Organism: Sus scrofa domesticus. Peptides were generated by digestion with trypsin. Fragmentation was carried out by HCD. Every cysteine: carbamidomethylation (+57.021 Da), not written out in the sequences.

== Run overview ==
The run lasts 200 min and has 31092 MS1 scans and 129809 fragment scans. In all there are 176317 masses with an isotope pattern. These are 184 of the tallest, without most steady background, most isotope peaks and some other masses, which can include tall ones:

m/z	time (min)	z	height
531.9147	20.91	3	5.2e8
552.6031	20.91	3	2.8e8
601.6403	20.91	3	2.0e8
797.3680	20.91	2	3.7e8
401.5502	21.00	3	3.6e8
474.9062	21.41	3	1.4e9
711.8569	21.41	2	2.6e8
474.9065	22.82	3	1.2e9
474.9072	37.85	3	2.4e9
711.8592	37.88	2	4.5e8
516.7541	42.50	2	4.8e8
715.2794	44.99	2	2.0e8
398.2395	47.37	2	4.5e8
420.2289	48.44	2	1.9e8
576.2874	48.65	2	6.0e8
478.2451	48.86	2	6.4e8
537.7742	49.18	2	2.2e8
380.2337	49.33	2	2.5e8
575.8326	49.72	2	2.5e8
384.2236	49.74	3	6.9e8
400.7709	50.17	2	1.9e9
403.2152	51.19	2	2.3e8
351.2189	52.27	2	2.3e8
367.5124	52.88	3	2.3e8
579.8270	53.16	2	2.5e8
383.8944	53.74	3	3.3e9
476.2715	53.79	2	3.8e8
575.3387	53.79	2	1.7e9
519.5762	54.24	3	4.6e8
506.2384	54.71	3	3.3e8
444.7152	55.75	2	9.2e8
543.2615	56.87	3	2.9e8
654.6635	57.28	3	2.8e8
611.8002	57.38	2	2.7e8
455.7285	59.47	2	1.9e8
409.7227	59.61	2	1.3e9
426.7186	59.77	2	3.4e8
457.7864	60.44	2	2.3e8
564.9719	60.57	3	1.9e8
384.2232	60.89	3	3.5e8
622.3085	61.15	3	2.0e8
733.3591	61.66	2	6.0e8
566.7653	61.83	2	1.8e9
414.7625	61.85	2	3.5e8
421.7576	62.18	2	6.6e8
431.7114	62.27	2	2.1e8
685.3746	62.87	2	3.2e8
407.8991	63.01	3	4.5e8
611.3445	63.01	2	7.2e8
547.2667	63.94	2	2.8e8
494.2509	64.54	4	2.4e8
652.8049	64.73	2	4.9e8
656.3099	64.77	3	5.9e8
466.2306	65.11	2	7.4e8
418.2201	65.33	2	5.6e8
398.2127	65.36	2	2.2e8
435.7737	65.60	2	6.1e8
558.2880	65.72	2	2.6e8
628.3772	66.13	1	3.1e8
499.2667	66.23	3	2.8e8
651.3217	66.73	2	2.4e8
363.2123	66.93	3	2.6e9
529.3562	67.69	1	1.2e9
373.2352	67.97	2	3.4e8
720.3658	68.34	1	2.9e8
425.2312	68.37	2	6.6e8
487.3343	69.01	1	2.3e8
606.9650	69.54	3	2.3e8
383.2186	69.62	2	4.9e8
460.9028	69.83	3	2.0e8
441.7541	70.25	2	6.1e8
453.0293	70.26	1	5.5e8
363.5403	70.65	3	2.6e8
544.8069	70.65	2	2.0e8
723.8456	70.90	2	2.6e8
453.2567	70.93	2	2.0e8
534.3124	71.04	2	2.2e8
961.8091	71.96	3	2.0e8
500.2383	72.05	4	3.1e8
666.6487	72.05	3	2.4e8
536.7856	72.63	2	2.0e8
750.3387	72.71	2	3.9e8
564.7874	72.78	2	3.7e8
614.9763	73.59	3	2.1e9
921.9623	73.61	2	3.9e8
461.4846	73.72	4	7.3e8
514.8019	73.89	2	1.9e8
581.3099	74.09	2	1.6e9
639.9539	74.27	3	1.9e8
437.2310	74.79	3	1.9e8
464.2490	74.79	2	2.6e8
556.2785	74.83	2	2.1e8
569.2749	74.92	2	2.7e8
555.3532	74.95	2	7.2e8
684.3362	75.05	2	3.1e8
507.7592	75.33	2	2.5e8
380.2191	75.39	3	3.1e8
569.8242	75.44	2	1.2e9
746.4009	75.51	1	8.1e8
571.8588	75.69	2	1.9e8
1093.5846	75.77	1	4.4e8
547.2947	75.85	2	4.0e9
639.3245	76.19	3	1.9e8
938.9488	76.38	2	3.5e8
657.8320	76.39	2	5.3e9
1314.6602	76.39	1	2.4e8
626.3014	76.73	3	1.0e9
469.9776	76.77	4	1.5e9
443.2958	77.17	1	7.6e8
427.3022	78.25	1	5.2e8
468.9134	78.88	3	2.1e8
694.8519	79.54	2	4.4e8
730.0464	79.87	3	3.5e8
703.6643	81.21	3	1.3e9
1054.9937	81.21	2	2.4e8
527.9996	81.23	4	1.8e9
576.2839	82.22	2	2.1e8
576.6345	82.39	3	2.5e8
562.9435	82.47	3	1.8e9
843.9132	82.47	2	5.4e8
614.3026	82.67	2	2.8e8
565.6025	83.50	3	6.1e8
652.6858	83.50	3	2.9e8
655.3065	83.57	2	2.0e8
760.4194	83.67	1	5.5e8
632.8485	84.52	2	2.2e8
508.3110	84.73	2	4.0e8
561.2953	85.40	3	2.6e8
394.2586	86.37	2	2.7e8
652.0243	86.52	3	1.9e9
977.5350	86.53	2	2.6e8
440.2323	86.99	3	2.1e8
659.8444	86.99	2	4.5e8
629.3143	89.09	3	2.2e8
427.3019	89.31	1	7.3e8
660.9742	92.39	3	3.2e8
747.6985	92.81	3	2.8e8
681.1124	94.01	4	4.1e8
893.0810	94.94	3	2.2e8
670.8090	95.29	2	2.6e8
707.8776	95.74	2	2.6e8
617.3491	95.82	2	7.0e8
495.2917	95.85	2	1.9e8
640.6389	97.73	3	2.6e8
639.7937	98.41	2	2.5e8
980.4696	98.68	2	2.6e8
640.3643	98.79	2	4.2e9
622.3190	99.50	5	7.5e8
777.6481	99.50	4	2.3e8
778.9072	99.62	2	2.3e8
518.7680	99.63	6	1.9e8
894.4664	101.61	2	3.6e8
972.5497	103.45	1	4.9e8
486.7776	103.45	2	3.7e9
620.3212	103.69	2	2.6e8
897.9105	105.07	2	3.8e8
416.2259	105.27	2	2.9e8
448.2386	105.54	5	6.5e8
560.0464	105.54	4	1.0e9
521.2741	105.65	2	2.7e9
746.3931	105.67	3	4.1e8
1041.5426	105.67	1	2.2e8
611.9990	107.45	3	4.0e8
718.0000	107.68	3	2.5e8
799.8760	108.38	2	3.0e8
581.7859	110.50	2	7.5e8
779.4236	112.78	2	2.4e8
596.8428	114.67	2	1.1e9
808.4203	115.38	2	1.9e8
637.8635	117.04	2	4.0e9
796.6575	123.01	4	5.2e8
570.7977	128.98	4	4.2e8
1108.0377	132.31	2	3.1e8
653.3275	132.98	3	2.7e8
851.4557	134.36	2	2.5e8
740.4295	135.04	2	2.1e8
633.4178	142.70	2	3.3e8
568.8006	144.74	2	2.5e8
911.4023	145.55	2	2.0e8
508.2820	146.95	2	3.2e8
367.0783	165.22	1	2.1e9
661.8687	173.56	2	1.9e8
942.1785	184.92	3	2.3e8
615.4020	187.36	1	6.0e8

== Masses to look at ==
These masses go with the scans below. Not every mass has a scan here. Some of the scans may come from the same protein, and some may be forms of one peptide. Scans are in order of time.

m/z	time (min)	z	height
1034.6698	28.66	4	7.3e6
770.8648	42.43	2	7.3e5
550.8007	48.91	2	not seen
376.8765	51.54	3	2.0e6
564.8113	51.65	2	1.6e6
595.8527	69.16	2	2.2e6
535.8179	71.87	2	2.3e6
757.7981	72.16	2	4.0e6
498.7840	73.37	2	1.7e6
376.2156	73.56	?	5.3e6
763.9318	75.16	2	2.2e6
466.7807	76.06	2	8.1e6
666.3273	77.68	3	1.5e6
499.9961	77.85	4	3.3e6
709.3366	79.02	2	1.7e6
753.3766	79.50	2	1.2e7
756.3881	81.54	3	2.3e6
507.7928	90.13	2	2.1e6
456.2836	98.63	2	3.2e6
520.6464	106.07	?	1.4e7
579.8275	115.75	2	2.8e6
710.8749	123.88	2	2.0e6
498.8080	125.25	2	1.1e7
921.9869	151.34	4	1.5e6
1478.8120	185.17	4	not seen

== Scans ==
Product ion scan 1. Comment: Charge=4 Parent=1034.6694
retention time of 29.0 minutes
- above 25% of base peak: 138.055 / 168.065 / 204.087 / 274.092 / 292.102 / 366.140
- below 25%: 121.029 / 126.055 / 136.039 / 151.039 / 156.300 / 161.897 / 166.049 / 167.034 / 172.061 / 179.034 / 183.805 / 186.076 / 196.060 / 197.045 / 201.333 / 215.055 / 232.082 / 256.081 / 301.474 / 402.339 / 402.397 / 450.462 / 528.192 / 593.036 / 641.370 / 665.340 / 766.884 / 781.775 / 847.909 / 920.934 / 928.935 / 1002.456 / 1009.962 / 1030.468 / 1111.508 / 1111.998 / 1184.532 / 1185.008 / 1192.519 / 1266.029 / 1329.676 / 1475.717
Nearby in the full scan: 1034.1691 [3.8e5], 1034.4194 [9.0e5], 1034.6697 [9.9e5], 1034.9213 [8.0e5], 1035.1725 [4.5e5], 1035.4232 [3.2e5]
Peak labels: -
Peptide call: unknown

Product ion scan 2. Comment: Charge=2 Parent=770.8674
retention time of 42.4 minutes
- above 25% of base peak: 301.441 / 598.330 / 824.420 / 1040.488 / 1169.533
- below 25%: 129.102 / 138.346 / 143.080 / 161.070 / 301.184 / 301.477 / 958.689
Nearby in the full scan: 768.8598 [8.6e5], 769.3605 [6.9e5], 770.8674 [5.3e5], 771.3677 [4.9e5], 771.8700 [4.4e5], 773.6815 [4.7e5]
Peak labels: b2 = 143.080; y6 = 598.330; y8 = 824.420; y10 = 1040.488; y11 = 1169.533
Peptide call: AAAGTESEPEPGATPR
Reliability: probable, 90%

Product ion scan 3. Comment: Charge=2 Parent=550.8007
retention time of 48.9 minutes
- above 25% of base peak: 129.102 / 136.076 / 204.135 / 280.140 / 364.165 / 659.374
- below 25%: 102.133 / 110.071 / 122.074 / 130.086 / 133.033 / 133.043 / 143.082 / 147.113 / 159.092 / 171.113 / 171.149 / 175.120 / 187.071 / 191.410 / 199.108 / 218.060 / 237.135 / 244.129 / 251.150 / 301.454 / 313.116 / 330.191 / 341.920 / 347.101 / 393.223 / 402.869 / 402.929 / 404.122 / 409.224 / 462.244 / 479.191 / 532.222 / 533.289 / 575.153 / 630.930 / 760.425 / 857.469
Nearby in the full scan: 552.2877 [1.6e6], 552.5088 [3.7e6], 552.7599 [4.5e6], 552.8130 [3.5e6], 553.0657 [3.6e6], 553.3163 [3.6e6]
Peak labels: y1-H2O = 129.102; y1-NH3 = 130.086; b2 = 143.082; y1 = 147.113; y2 = 204.135; b3 = 244.129; y7^2 = 330.191; y7 = 659.374; y8 = 760.425; y9 = 857.469
Peptide call: AATPTPSLASGK
Reliability: secure, 99%

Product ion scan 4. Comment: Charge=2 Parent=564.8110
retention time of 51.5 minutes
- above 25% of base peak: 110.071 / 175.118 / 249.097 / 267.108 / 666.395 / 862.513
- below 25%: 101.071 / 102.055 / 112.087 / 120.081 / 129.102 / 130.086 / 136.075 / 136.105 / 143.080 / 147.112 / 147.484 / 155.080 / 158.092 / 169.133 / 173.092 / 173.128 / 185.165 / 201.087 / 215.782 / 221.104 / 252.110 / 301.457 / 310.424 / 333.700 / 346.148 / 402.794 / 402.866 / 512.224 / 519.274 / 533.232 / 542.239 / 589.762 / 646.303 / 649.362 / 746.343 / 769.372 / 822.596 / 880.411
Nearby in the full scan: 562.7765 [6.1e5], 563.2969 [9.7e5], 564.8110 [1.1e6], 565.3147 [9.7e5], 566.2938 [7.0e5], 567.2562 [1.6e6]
Peak labels: a1 = 102.055; imm H = 110.071; imm R-NH3 = 112.087; y1-NH3 = 158.092; y1 = 175.118; b2-H2O = 249.097; b2 = 267.108; y6^2 = 333.700; b3-H2O = 346.148; y6-NH3 = 649.362; y6 = 666.395; y8 = 862.513
Peptide call: EHPVPPLPSR
Reliability: probable, 90%

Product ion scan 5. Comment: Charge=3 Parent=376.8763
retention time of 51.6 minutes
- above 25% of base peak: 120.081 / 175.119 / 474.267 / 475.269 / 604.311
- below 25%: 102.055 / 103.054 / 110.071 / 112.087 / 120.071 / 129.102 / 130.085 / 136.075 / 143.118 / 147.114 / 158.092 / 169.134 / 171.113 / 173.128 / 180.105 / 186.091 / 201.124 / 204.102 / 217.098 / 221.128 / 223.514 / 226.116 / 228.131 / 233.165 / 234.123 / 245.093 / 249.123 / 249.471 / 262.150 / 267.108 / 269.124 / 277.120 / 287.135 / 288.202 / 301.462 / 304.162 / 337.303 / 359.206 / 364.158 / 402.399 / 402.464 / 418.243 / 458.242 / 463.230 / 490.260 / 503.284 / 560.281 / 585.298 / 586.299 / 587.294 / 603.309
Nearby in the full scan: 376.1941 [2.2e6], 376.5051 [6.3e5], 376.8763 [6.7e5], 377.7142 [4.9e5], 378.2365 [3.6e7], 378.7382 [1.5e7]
Peak labels: a1 = 102.055; imm H = 110.071; imm R-NH3 = 112.087; y1-NH3 = 158.092; y1 = 175.119; y3^2 = 180.105; y4-NH3^2 = 228.131; y2 = 262.150; b2 = 267.108; y3 = 359.206; b3 = 364.158; b4 = 463.230; b5 = 560.281
Peptide call: EHPVPPLPSR
Reliability: secure, 99%

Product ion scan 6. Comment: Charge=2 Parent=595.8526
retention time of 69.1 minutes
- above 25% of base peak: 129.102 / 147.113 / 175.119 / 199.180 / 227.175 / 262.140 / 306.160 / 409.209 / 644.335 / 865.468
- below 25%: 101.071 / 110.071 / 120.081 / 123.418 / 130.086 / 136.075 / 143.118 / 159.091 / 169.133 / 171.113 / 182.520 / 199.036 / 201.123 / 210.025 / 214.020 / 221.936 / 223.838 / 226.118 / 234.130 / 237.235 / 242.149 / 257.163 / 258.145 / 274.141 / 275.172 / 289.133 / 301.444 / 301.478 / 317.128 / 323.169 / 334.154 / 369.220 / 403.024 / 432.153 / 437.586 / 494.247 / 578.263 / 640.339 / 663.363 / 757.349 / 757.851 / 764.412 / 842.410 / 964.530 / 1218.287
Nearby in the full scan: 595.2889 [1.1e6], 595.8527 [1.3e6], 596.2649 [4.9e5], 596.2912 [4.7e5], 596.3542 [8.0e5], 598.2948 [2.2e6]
Peak labels: imm Q = 101.071; y1-H2O = 129.102; y1-NH3 = 130.086; y1 = 147.113; a2 = 199.180; b2 = 227.175; y2-H2O = 257.163; y2-NH3 = 258.145; y2 = 275.172; y6 = 663.363; y7 = 764.412; y8 = 865.468; y9 = 964.530
Peptide call: LLVTTSTSLQK
Reliability: secure, 99%

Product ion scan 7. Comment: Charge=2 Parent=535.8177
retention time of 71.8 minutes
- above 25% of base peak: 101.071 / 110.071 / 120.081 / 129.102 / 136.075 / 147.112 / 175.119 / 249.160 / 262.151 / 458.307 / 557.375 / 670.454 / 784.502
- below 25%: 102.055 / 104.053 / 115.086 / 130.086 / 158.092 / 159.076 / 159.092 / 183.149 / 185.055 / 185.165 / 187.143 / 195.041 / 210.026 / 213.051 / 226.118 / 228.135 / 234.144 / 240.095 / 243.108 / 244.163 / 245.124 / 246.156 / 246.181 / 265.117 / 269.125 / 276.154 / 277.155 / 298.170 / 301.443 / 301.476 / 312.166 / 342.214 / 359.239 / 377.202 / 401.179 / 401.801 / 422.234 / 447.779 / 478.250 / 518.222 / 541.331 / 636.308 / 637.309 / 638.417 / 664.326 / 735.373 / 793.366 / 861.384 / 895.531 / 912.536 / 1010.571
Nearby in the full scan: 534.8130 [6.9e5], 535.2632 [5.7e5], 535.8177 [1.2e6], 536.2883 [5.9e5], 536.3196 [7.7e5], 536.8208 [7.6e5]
Peak labels: imm Q = 101.071; y1-NH3 = 158.092; b2 = 159.076; y1 = 175.119; y2 = 246.156; b3-H2O = 269.125; y3-NH3 = 342.214; y3 = 359.239; b4 = 401.179; y4 = 458.307; y5 = 557.375; y6 = 670.454; y7 = 784.502; y8-NH3 = 895.531
Peptide call: ASQNLVVLAR
Reliability: secure, 99%
Probably co-isolated: LYEWTTEK/2 at m/z 535.26, with y1 = 147.112; y2 = 276.154; b2 = 277.155; y3 = 377.202; y4 = 478.250; y5 = 664.326; y6 = 793.366

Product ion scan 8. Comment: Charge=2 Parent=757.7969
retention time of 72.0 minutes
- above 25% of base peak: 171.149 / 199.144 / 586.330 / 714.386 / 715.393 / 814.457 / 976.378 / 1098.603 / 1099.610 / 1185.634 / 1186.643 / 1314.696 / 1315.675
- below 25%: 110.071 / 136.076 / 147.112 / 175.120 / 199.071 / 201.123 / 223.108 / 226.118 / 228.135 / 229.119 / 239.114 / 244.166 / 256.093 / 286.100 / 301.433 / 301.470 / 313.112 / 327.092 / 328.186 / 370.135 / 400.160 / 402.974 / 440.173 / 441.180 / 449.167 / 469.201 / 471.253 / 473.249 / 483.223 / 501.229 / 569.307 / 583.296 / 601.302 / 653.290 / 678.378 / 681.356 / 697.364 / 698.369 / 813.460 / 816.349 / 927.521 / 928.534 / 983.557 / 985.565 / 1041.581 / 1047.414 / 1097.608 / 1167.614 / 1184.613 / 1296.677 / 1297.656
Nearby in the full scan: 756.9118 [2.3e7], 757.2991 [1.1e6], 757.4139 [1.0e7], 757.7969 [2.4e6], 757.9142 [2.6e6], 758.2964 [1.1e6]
Peak labels: imm Y = 136.076; y1 = 175.120; b2-H2O = 199.071; b3-H2O = 286.100; y6-NH3^2 = 400.160; b4-H2O = 449.167; y5 = 653.290; y6 = 816.349; y7 = 976.378; y8 = 1047.414
Peptide call: ESSYACYYDEAR as its M+1 isotope
Reliability: probable, 90%

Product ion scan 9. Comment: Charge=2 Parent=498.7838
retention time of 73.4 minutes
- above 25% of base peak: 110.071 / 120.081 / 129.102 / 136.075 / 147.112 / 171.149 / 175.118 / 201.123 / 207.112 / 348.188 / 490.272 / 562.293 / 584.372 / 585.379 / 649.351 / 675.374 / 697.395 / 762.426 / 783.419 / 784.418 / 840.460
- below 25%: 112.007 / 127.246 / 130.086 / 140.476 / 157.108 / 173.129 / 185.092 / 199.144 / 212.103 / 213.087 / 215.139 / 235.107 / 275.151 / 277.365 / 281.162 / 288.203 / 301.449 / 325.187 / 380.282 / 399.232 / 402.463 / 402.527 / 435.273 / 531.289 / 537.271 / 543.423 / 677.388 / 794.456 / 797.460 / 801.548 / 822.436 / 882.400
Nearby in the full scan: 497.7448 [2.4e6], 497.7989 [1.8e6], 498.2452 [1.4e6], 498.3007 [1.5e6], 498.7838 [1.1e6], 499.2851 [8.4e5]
Peak labels: imm F = 120.081; imm Y = 136.075; y1-H2O = 157.108; y1 = 175.118; y3 = 435.273; precursor-NH3^2 = 490.272; b4 = 562.293; b5 = 675.374; y5 = 677.388; b6 = 822.436; y6 = 840.460
Peptide call: RYIEIFR
Reliability: favoured, 80%
Close rivals: RYIELFR - outside chance, 15%

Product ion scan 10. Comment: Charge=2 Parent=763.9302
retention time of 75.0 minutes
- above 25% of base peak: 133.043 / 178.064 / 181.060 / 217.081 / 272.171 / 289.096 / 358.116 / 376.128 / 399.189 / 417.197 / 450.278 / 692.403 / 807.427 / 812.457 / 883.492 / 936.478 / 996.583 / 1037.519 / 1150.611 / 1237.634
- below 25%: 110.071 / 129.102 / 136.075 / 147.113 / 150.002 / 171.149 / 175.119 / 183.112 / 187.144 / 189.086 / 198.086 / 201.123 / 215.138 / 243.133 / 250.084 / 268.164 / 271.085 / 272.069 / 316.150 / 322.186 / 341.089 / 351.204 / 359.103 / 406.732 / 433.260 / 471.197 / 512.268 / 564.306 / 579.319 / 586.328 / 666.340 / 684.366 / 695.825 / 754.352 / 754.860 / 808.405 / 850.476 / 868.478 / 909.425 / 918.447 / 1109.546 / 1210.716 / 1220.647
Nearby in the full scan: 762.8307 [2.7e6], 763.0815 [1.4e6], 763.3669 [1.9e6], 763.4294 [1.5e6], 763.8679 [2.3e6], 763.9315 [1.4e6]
Peak labels: y1-H2O = 129.102; y1 = 147.113; a2 = 189.086; b2 = 217.081; APV internal = 268.164; b3 = 316.150; b4-H2O = 399.189; y7^2 = 406.732; b4 = 417.197; b5-H2O = 512.268; y7 = 812.457; y8 = 883.492; y9 = 996.583; y11 = 1210.716
Peptide call: SEVTILAPVTRPDK as its M+1 isotope
Reliability: secure, 99%

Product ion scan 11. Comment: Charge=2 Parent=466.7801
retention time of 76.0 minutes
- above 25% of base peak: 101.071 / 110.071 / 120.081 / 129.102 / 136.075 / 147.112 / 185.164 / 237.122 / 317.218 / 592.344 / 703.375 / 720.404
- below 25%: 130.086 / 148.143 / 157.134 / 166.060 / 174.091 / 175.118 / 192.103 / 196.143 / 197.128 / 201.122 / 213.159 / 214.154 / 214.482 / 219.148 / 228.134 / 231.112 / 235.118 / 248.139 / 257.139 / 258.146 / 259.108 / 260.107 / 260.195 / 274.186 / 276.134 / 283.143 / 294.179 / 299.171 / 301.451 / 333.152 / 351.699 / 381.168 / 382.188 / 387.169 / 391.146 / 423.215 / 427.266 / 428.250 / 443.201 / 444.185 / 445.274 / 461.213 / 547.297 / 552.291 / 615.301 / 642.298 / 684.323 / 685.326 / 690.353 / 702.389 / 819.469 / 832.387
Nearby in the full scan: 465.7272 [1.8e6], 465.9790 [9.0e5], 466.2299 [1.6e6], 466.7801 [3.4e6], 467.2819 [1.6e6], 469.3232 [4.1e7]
Peak labels: imm Q = 101.071; imm F = 120.081; y1-H2O = 129.102; y1-NH3 = 130.086; y1 = 147.112; a2 = 185.164; b2 = 213.159; y2 = 260.195; QGL internal = 299.171; y3 = 317.218; FQG internal = 333.152; y4-H2O = 427.266; y4-NH3 = 428.250; y4 = 445.274; QFQG internal = 461.213; y5 = 592.344; y6-NH3 = 703.375; y6 = 720.404; y7 = 819.469
Peptide call: LVQFQGLK
Reliability: secure, 99%

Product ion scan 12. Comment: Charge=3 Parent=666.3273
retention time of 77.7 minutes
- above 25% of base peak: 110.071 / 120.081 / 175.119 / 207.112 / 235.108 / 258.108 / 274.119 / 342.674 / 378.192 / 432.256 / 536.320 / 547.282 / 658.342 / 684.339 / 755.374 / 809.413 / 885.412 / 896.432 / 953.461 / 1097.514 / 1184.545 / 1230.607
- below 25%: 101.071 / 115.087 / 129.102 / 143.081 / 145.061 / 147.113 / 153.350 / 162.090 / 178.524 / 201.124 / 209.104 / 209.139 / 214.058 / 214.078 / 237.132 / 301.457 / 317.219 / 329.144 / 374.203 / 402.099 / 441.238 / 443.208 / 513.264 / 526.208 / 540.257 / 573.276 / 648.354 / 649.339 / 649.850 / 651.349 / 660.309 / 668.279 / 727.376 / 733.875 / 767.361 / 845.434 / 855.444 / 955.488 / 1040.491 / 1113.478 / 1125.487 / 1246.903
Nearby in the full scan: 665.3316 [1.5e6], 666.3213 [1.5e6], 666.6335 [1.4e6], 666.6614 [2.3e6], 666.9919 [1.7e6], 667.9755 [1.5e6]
Peak labels: imm H = 110.071; a2 = 115.087; imm F = 120.081; b2 = 143.081; y1 = 175.119; b3 = 258.108; AMA internal = 274.119; b4 = 329.144; y6^2 = 342.674; y7^2 = 378.192; y4 = 432.256; y5 = 547.282; b7 = 668.279; y6 = 684.339; y14^2 = 733.875; y7 = 755.374; y9 = 955.488; y12 = 1230.607
Peptide call: AADAMAHVAGFTVAHDVSAR
Reliability: secure, 99%

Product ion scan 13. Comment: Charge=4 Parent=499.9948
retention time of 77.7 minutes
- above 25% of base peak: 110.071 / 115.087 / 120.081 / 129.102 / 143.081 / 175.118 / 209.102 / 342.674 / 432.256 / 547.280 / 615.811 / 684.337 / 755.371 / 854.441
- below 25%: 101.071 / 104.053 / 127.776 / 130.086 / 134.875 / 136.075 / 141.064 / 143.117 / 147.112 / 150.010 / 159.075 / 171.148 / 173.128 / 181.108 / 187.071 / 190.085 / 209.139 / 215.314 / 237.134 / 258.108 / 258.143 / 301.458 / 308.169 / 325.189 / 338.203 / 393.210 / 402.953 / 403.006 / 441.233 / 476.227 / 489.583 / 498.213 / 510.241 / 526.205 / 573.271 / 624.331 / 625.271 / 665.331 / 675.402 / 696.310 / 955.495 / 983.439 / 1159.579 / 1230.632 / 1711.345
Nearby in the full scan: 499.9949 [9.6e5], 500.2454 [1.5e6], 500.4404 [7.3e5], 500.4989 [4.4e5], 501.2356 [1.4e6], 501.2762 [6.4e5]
Same neutral mass as scan 12, in a different charge state and at about the same time. Shared peaks include that scan's y1, y4, y5, y6, y6^2, y7, y9 and y12.
Peak labels: imm M = 104.053; imm H = 110.071; a2 = 115.087; imm F = 120.081; SA-H2O internal = 141.064; b2 = 143.081; SA internal = 159.075; y1 = 175.118; AH-CO internal = 181.108; AD internal = 187.071; AH internal = 209.102; HV-CO internal = 209.139; HV internal = 237.134; b3 = 258.108; VSA internal = 258.143; AHV internal = 308.169; y6^2 = 342.674; y4 = 432.256; y14^3 = 489.583; y5 = 547.280; y12^2 = 615.811; y6 = 684.337; y7 = 755.371; y8 = 854.441; y9 = 955.495; y11 = 1159.579; y12 = 1230.632
Peptide call: AADAMAHVAGFTVAHDVSAR
Reliability: secure, 99%

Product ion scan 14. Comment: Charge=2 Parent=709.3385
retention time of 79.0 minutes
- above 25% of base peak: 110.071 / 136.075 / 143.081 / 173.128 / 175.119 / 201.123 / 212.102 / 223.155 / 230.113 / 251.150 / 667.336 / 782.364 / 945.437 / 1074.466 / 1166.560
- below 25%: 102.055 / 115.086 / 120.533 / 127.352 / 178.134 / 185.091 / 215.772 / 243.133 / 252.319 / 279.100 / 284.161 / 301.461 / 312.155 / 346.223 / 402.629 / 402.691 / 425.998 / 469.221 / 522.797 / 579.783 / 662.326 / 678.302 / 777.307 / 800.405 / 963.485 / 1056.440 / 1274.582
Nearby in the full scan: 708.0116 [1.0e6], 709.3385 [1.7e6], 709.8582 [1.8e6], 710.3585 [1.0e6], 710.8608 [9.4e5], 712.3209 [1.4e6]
Peak labels: imm E = 102.055; a2 = 115.086; imm Y = 136.075; b2 = 143.081; SL-CO internal = 173.128; y1 = 175.119; SL internal = 201.123; b3-H2O = 212.102; b3 = 230.113; LE internal = 243.133; y5 = 667.336; y6 = 782.364; y7 = 945.437; y8 = 1074.466; y10 = 1274.582
Peptide call: AASLEYDYETVR as its M+1 isotope
Reliability: secure, 99%

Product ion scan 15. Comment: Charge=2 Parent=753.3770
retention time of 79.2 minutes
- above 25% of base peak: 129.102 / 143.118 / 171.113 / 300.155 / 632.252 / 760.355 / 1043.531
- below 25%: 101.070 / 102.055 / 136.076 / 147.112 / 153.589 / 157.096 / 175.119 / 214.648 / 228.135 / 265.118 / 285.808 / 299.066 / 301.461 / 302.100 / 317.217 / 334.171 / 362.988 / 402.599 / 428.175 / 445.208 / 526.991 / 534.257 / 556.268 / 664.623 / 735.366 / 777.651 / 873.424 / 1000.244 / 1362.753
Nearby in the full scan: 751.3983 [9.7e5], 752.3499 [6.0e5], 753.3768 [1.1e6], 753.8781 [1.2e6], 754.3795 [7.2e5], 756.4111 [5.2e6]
Peak labels: imm Q = 101.070; imm E = 102.055; imm Y = 136.076; a2 = 143.118; b2 = 171.113; b3 = 300.155; y3-H2O = 302.100; PSQD internal = 428.175; b4-H2O = 445.208; y6 = 632.252; y7 = 760.355; y8 = 873.424; y10 = 1043.531
Peptide call: AVEYGLIKPSQDGE
Reliability: probable, 90%

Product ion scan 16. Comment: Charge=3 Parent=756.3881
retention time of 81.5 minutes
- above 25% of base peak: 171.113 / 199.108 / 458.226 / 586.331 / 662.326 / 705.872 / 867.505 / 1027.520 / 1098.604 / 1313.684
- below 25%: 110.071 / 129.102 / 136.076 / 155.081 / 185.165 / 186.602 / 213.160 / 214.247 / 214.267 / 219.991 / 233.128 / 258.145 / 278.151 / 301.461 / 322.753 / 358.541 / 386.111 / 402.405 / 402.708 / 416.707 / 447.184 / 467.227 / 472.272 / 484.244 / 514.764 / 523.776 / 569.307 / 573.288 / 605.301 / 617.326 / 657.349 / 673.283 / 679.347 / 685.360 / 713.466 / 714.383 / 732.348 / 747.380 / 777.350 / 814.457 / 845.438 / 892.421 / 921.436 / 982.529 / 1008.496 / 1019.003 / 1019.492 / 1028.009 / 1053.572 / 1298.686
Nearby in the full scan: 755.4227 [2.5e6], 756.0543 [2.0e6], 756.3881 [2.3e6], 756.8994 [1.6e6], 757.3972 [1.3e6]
Peak labels: y11^2 = 657.349; y12^2 = 705.872; y11 = 1313.684
Peptide call: GGCLLPAWPAWPCAVFLPPR as its M+2 isotope
Reliability: outside chance, 20%
Close rivals: ATGCQKLIEGYVVRISGGNDK as its M+2 isotope - outside chance, 15%

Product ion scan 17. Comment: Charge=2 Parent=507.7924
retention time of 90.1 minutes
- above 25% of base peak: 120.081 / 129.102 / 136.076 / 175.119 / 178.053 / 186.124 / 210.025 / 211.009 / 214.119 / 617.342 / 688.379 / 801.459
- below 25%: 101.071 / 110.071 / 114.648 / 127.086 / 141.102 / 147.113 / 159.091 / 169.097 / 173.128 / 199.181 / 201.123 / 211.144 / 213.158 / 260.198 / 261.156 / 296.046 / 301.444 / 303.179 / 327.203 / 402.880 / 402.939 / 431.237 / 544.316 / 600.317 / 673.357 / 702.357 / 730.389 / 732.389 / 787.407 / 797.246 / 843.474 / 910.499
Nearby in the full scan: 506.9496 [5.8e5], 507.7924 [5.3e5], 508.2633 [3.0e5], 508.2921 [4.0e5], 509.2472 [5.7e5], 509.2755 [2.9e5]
Peak labels: y1 = 175.119; a2 = 186.124; b2 = 214.119; b3 = 327.203; y5-NH3 = 600.317; y5 = 617.342; y6 = 688.379; y7 = 801.459
Peptide call: NVLAPLMTR
Reliability: probable, 95%
Probably co-isolated: TAEAQLAYELQGAR/3 at m/z 507.60, with y3 = 303.179; y4 = 431.237; y5 = 544.316; y6 = 673.357

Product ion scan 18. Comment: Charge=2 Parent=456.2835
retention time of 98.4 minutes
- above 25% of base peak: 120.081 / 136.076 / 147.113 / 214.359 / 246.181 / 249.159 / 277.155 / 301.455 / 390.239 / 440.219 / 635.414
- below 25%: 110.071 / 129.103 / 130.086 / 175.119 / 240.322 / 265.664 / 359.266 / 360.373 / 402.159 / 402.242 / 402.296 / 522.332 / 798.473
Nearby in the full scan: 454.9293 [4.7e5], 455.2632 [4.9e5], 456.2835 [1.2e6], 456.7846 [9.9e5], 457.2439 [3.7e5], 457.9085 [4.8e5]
Peak labels: y1-H2O = 129.103; y1-NH3 = 130.086; imm Y = 136.076; y1 = 147.113; y2 = 246.181; a2 = 249.159; b2 = 277.155; y3 = 359.266; b3 = 390.239; YLY internal = 440.219; y4 = 522.332; y5 = 635.414; y6 = 798.473
Peptide call: IYLYLVK
Reliability: secure, 99%

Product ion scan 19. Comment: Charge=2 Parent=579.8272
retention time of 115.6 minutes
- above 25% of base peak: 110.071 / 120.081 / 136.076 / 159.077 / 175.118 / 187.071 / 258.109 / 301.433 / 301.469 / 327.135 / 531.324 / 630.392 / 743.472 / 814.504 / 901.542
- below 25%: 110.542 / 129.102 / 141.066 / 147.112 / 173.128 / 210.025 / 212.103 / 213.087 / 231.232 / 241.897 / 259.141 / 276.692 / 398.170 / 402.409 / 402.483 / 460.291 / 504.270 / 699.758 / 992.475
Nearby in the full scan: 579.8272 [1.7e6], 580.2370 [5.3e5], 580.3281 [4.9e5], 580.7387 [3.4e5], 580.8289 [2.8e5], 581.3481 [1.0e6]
Peak labels: a2 = 159.077; y1 = 175.118; b2 = 187.071; b3 = 258.109; y2-NH3 = 259.141; b4-H2O = 327.135; b5-H2O = 398.170; y4 = 460.291; y5 = 531.324; y6 = 630.392; y7 = 743.472; y8 = 814.504; y9 = 901.542
Peptide call: ADASALVAALTR
Reliability: secure, 99%

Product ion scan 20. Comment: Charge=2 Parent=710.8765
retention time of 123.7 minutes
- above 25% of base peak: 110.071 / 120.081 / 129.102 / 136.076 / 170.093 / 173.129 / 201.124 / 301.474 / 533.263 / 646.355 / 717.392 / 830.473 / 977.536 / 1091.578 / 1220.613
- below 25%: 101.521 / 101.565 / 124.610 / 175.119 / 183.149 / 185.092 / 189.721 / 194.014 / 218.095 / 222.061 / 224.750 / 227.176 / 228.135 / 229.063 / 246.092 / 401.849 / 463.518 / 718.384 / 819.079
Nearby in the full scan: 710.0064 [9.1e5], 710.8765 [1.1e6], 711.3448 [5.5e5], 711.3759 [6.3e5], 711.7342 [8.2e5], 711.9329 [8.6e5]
Peak labels: imm F = 120.081; a2 = 173.129; y1 = 175.119; b2 = 201.124; y5 = 533.263; y6 = 646.355; y7 = 717.392; y8 = 830.473; y9 = 977.536; y10 = 1091.578; y11 = 1220.613
Peptide call: TVENFIALATGER
Reliability: secure, 99%

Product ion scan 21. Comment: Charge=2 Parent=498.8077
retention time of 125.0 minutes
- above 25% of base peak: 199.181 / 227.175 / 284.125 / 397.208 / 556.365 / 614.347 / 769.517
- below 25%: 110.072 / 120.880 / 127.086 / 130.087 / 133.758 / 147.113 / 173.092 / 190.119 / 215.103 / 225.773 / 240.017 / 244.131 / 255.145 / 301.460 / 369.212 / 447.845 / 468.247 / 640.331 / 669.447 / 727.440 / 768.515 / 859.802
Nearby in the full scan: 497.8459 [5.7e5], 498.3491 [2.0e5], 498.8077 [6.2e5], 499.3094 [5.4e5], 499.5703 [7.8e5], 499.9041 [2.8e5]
Peak labels: -
Peptide call: unidentified

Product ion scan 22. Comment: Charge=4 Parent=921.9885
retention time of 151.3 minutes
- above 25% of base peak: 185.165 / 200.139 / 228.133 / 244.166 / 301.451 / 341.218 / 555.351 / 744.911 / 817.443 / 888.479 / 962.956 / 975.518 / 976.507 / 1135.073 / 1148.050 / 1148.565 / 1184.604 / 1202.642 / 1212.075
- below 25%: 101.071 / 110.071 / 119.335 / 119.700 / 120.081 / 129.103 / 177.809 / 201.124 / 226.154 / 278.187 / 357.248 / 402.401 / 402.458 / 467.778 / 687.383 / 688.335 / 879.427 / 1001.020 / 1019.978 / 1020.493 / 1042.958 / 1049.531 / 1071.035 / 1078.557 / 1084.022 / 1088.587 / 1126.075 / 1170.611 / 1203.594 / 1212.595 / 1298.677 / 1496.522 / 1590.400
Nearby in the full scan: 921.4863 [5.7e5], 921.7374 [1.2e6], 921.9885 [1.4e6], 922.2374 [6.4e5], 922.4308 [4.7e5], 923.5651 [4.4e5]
Peak labels: imm Q = 101.071; imm H = 110.071; imm F = 120.081; y1-H2O = 129.103; a2 = 185.165; VQ-CO internal = 200.139; LS internal = 201.124; y2-H2O = 226.154; VQ internal = 228.133; y2 = 244.166; b3 = 341.218; y3 = 357.248; y5 = 555.351; b6 = 687.383; y7 = 817.443; y8 = 888.479; y9 = 975.518; b20^2 = 1049.531; y10 = 1088.587; b23-H2O^2 = 1126.075; b23^2 = 1135.073; b24^2 = 1184.604; y11 = 1202.642
Peptide call: LVQFQAPHLTGPHLGLESGN(+0.98)GGGVINLSAFDPTLPK as its M+2 isotope
Reliability: probable, 90%

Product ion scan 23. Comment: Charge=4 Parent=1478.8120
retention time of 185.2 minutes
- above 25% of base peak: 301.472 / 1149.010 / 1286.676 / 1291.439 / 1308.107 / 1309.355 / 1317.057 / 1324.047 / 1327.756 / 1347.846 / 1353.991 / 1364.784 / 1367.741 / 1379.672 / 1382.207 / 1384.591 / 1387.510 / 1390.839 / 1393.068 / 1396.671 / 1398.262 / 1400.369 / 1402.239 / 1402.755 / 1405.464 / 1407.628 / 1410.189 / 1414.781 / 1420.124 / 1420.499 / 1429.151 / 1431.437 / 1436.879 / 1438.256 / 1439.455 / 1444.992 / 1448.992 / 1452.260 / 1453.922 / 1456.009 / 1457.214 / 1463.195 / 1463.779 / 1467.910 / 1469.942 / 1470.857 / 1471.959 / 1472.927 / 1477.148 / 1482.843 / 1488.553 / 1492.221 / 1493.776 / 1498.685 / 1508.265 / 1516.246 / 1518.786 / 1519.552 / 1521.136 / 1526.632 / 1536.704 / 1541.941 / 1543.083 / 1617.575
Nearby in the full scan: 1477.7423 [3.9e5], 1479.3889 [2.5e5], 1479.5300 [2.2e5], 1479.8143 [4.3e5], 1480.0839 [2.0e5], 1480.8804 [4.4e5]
Peak labels: -
Peptide call: not identified

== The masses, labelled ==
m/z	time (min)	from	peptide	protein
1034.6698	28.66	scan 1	unknown	-
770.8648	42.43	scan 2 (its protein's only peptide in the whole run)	AAAGTESEPEPGATPR	DUF4605 domain-containing protein (A0A8D1EL90) (rests on one peptide)
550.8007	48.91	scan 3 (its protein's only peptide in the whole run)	AATPTPSLASGK	MBOAT7 (rests on one peptide)
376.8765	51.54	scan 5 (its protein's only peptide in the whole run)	EHPVPPLPSR	Hematopoietic lineage cell-specific protein (A0A8D1CIQ0) (rests on one peptide)
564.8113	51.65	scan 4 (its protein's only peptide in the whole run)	EHPVPPLPSR	Hematopoietic lineage cell-specific protein (A0A8D1CIQ0) (rests on one peptide)
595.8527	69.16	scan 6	LLVTTSTSLQK	Huntingtin-interacting protein 1-related protein (A0A8D1BWK4)
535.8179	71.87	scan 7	ASQNLVVLAR	UNC45A
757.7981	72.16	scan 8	ESSYACYYDEAR as its M+1 isotope	LGMN
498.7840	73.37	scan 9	RYIEIFR (I or L uncertain)	HNRNPH3
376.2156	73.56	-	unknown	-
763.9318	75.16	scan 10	SEVTILAPVTRPDK as its M+1 isotope	FAHD2A
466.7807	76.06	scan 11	LVQFQGLK	LGMN
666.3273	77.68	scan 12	AADAMAHVAGFTVAHDVSAR	FAHD2A
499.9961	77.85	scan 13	AADAMAHVAGFTVAHDVSAR	FAHD2A
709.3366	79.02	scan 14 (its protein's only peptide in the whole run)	AASLEYDYETVR as its M+1 isotope	MBOAT7 (rests on one peptide)
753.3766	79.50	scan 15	AVEYGLIKPSQDGE	UNC45A
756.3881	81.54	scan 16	GGCLLPAWPAWPCAVFLPPR as its M+2 isotope (only a guess)	SSR4, if the peptide is right
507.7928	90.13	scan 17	NVLAPLMTR	PLOD1
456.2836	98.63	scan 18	IYLYLVK	Glycine--tRNA ligase (A0A480SFR1)
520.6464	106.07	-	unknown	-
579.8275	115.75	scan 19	ADASALVAALTR	Huntingtin-interacting protein 1-related protein (A0A8D1BWK4)
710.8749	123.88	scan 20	TVENFIALATGER	Peptidyl-prolyl cis-trans isomerase (A0A8D0RNV9)
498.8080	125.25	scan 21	unknown	-
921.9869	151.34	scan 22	LVQFQAPHLTGPHLGLESGN(+0.98)GGGVINLSAFDPTLPK as its M+2 isotope	FAHD2A
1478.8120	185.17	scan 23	unknown	-

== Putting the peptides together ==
- Scans 3 and 14: 2 peptides of Leukocyte receptor cluster member 4 (MBOAT7, A0A4X1VJQ4). These scans cover residues 312-323 and 480-491 of its 495 residues.
- Scans 6 and 19: 2 peptides of Huntingtin-interacting protein 1-related protein (A0A8D1BWK4). These scans cover residues 683-694 and 836-846 of its 1068 residues.
- Scans 7 and 15: 2 peptides of Protein unc-45 homolog A (UNC45A, A0A8D1NM79). These scans cover residues 314-323 and 1071-1084 of its 1084 residues.
- Scans 8 and 11: 2 peptides of Legumain (LGMN, A0A0B8RSP0). These scans cover residues 214-225 and 280-287 of its 433 residues.
- Scans 10, 12, 13 and 22: 3 peptides of Fumarylacetoacetate hydrolase domain-containing protein 2 (FAHD2A, A0A8D0XGB3). These scans cover residues 28-63, 93-106 and 174-193 of its 332 residues.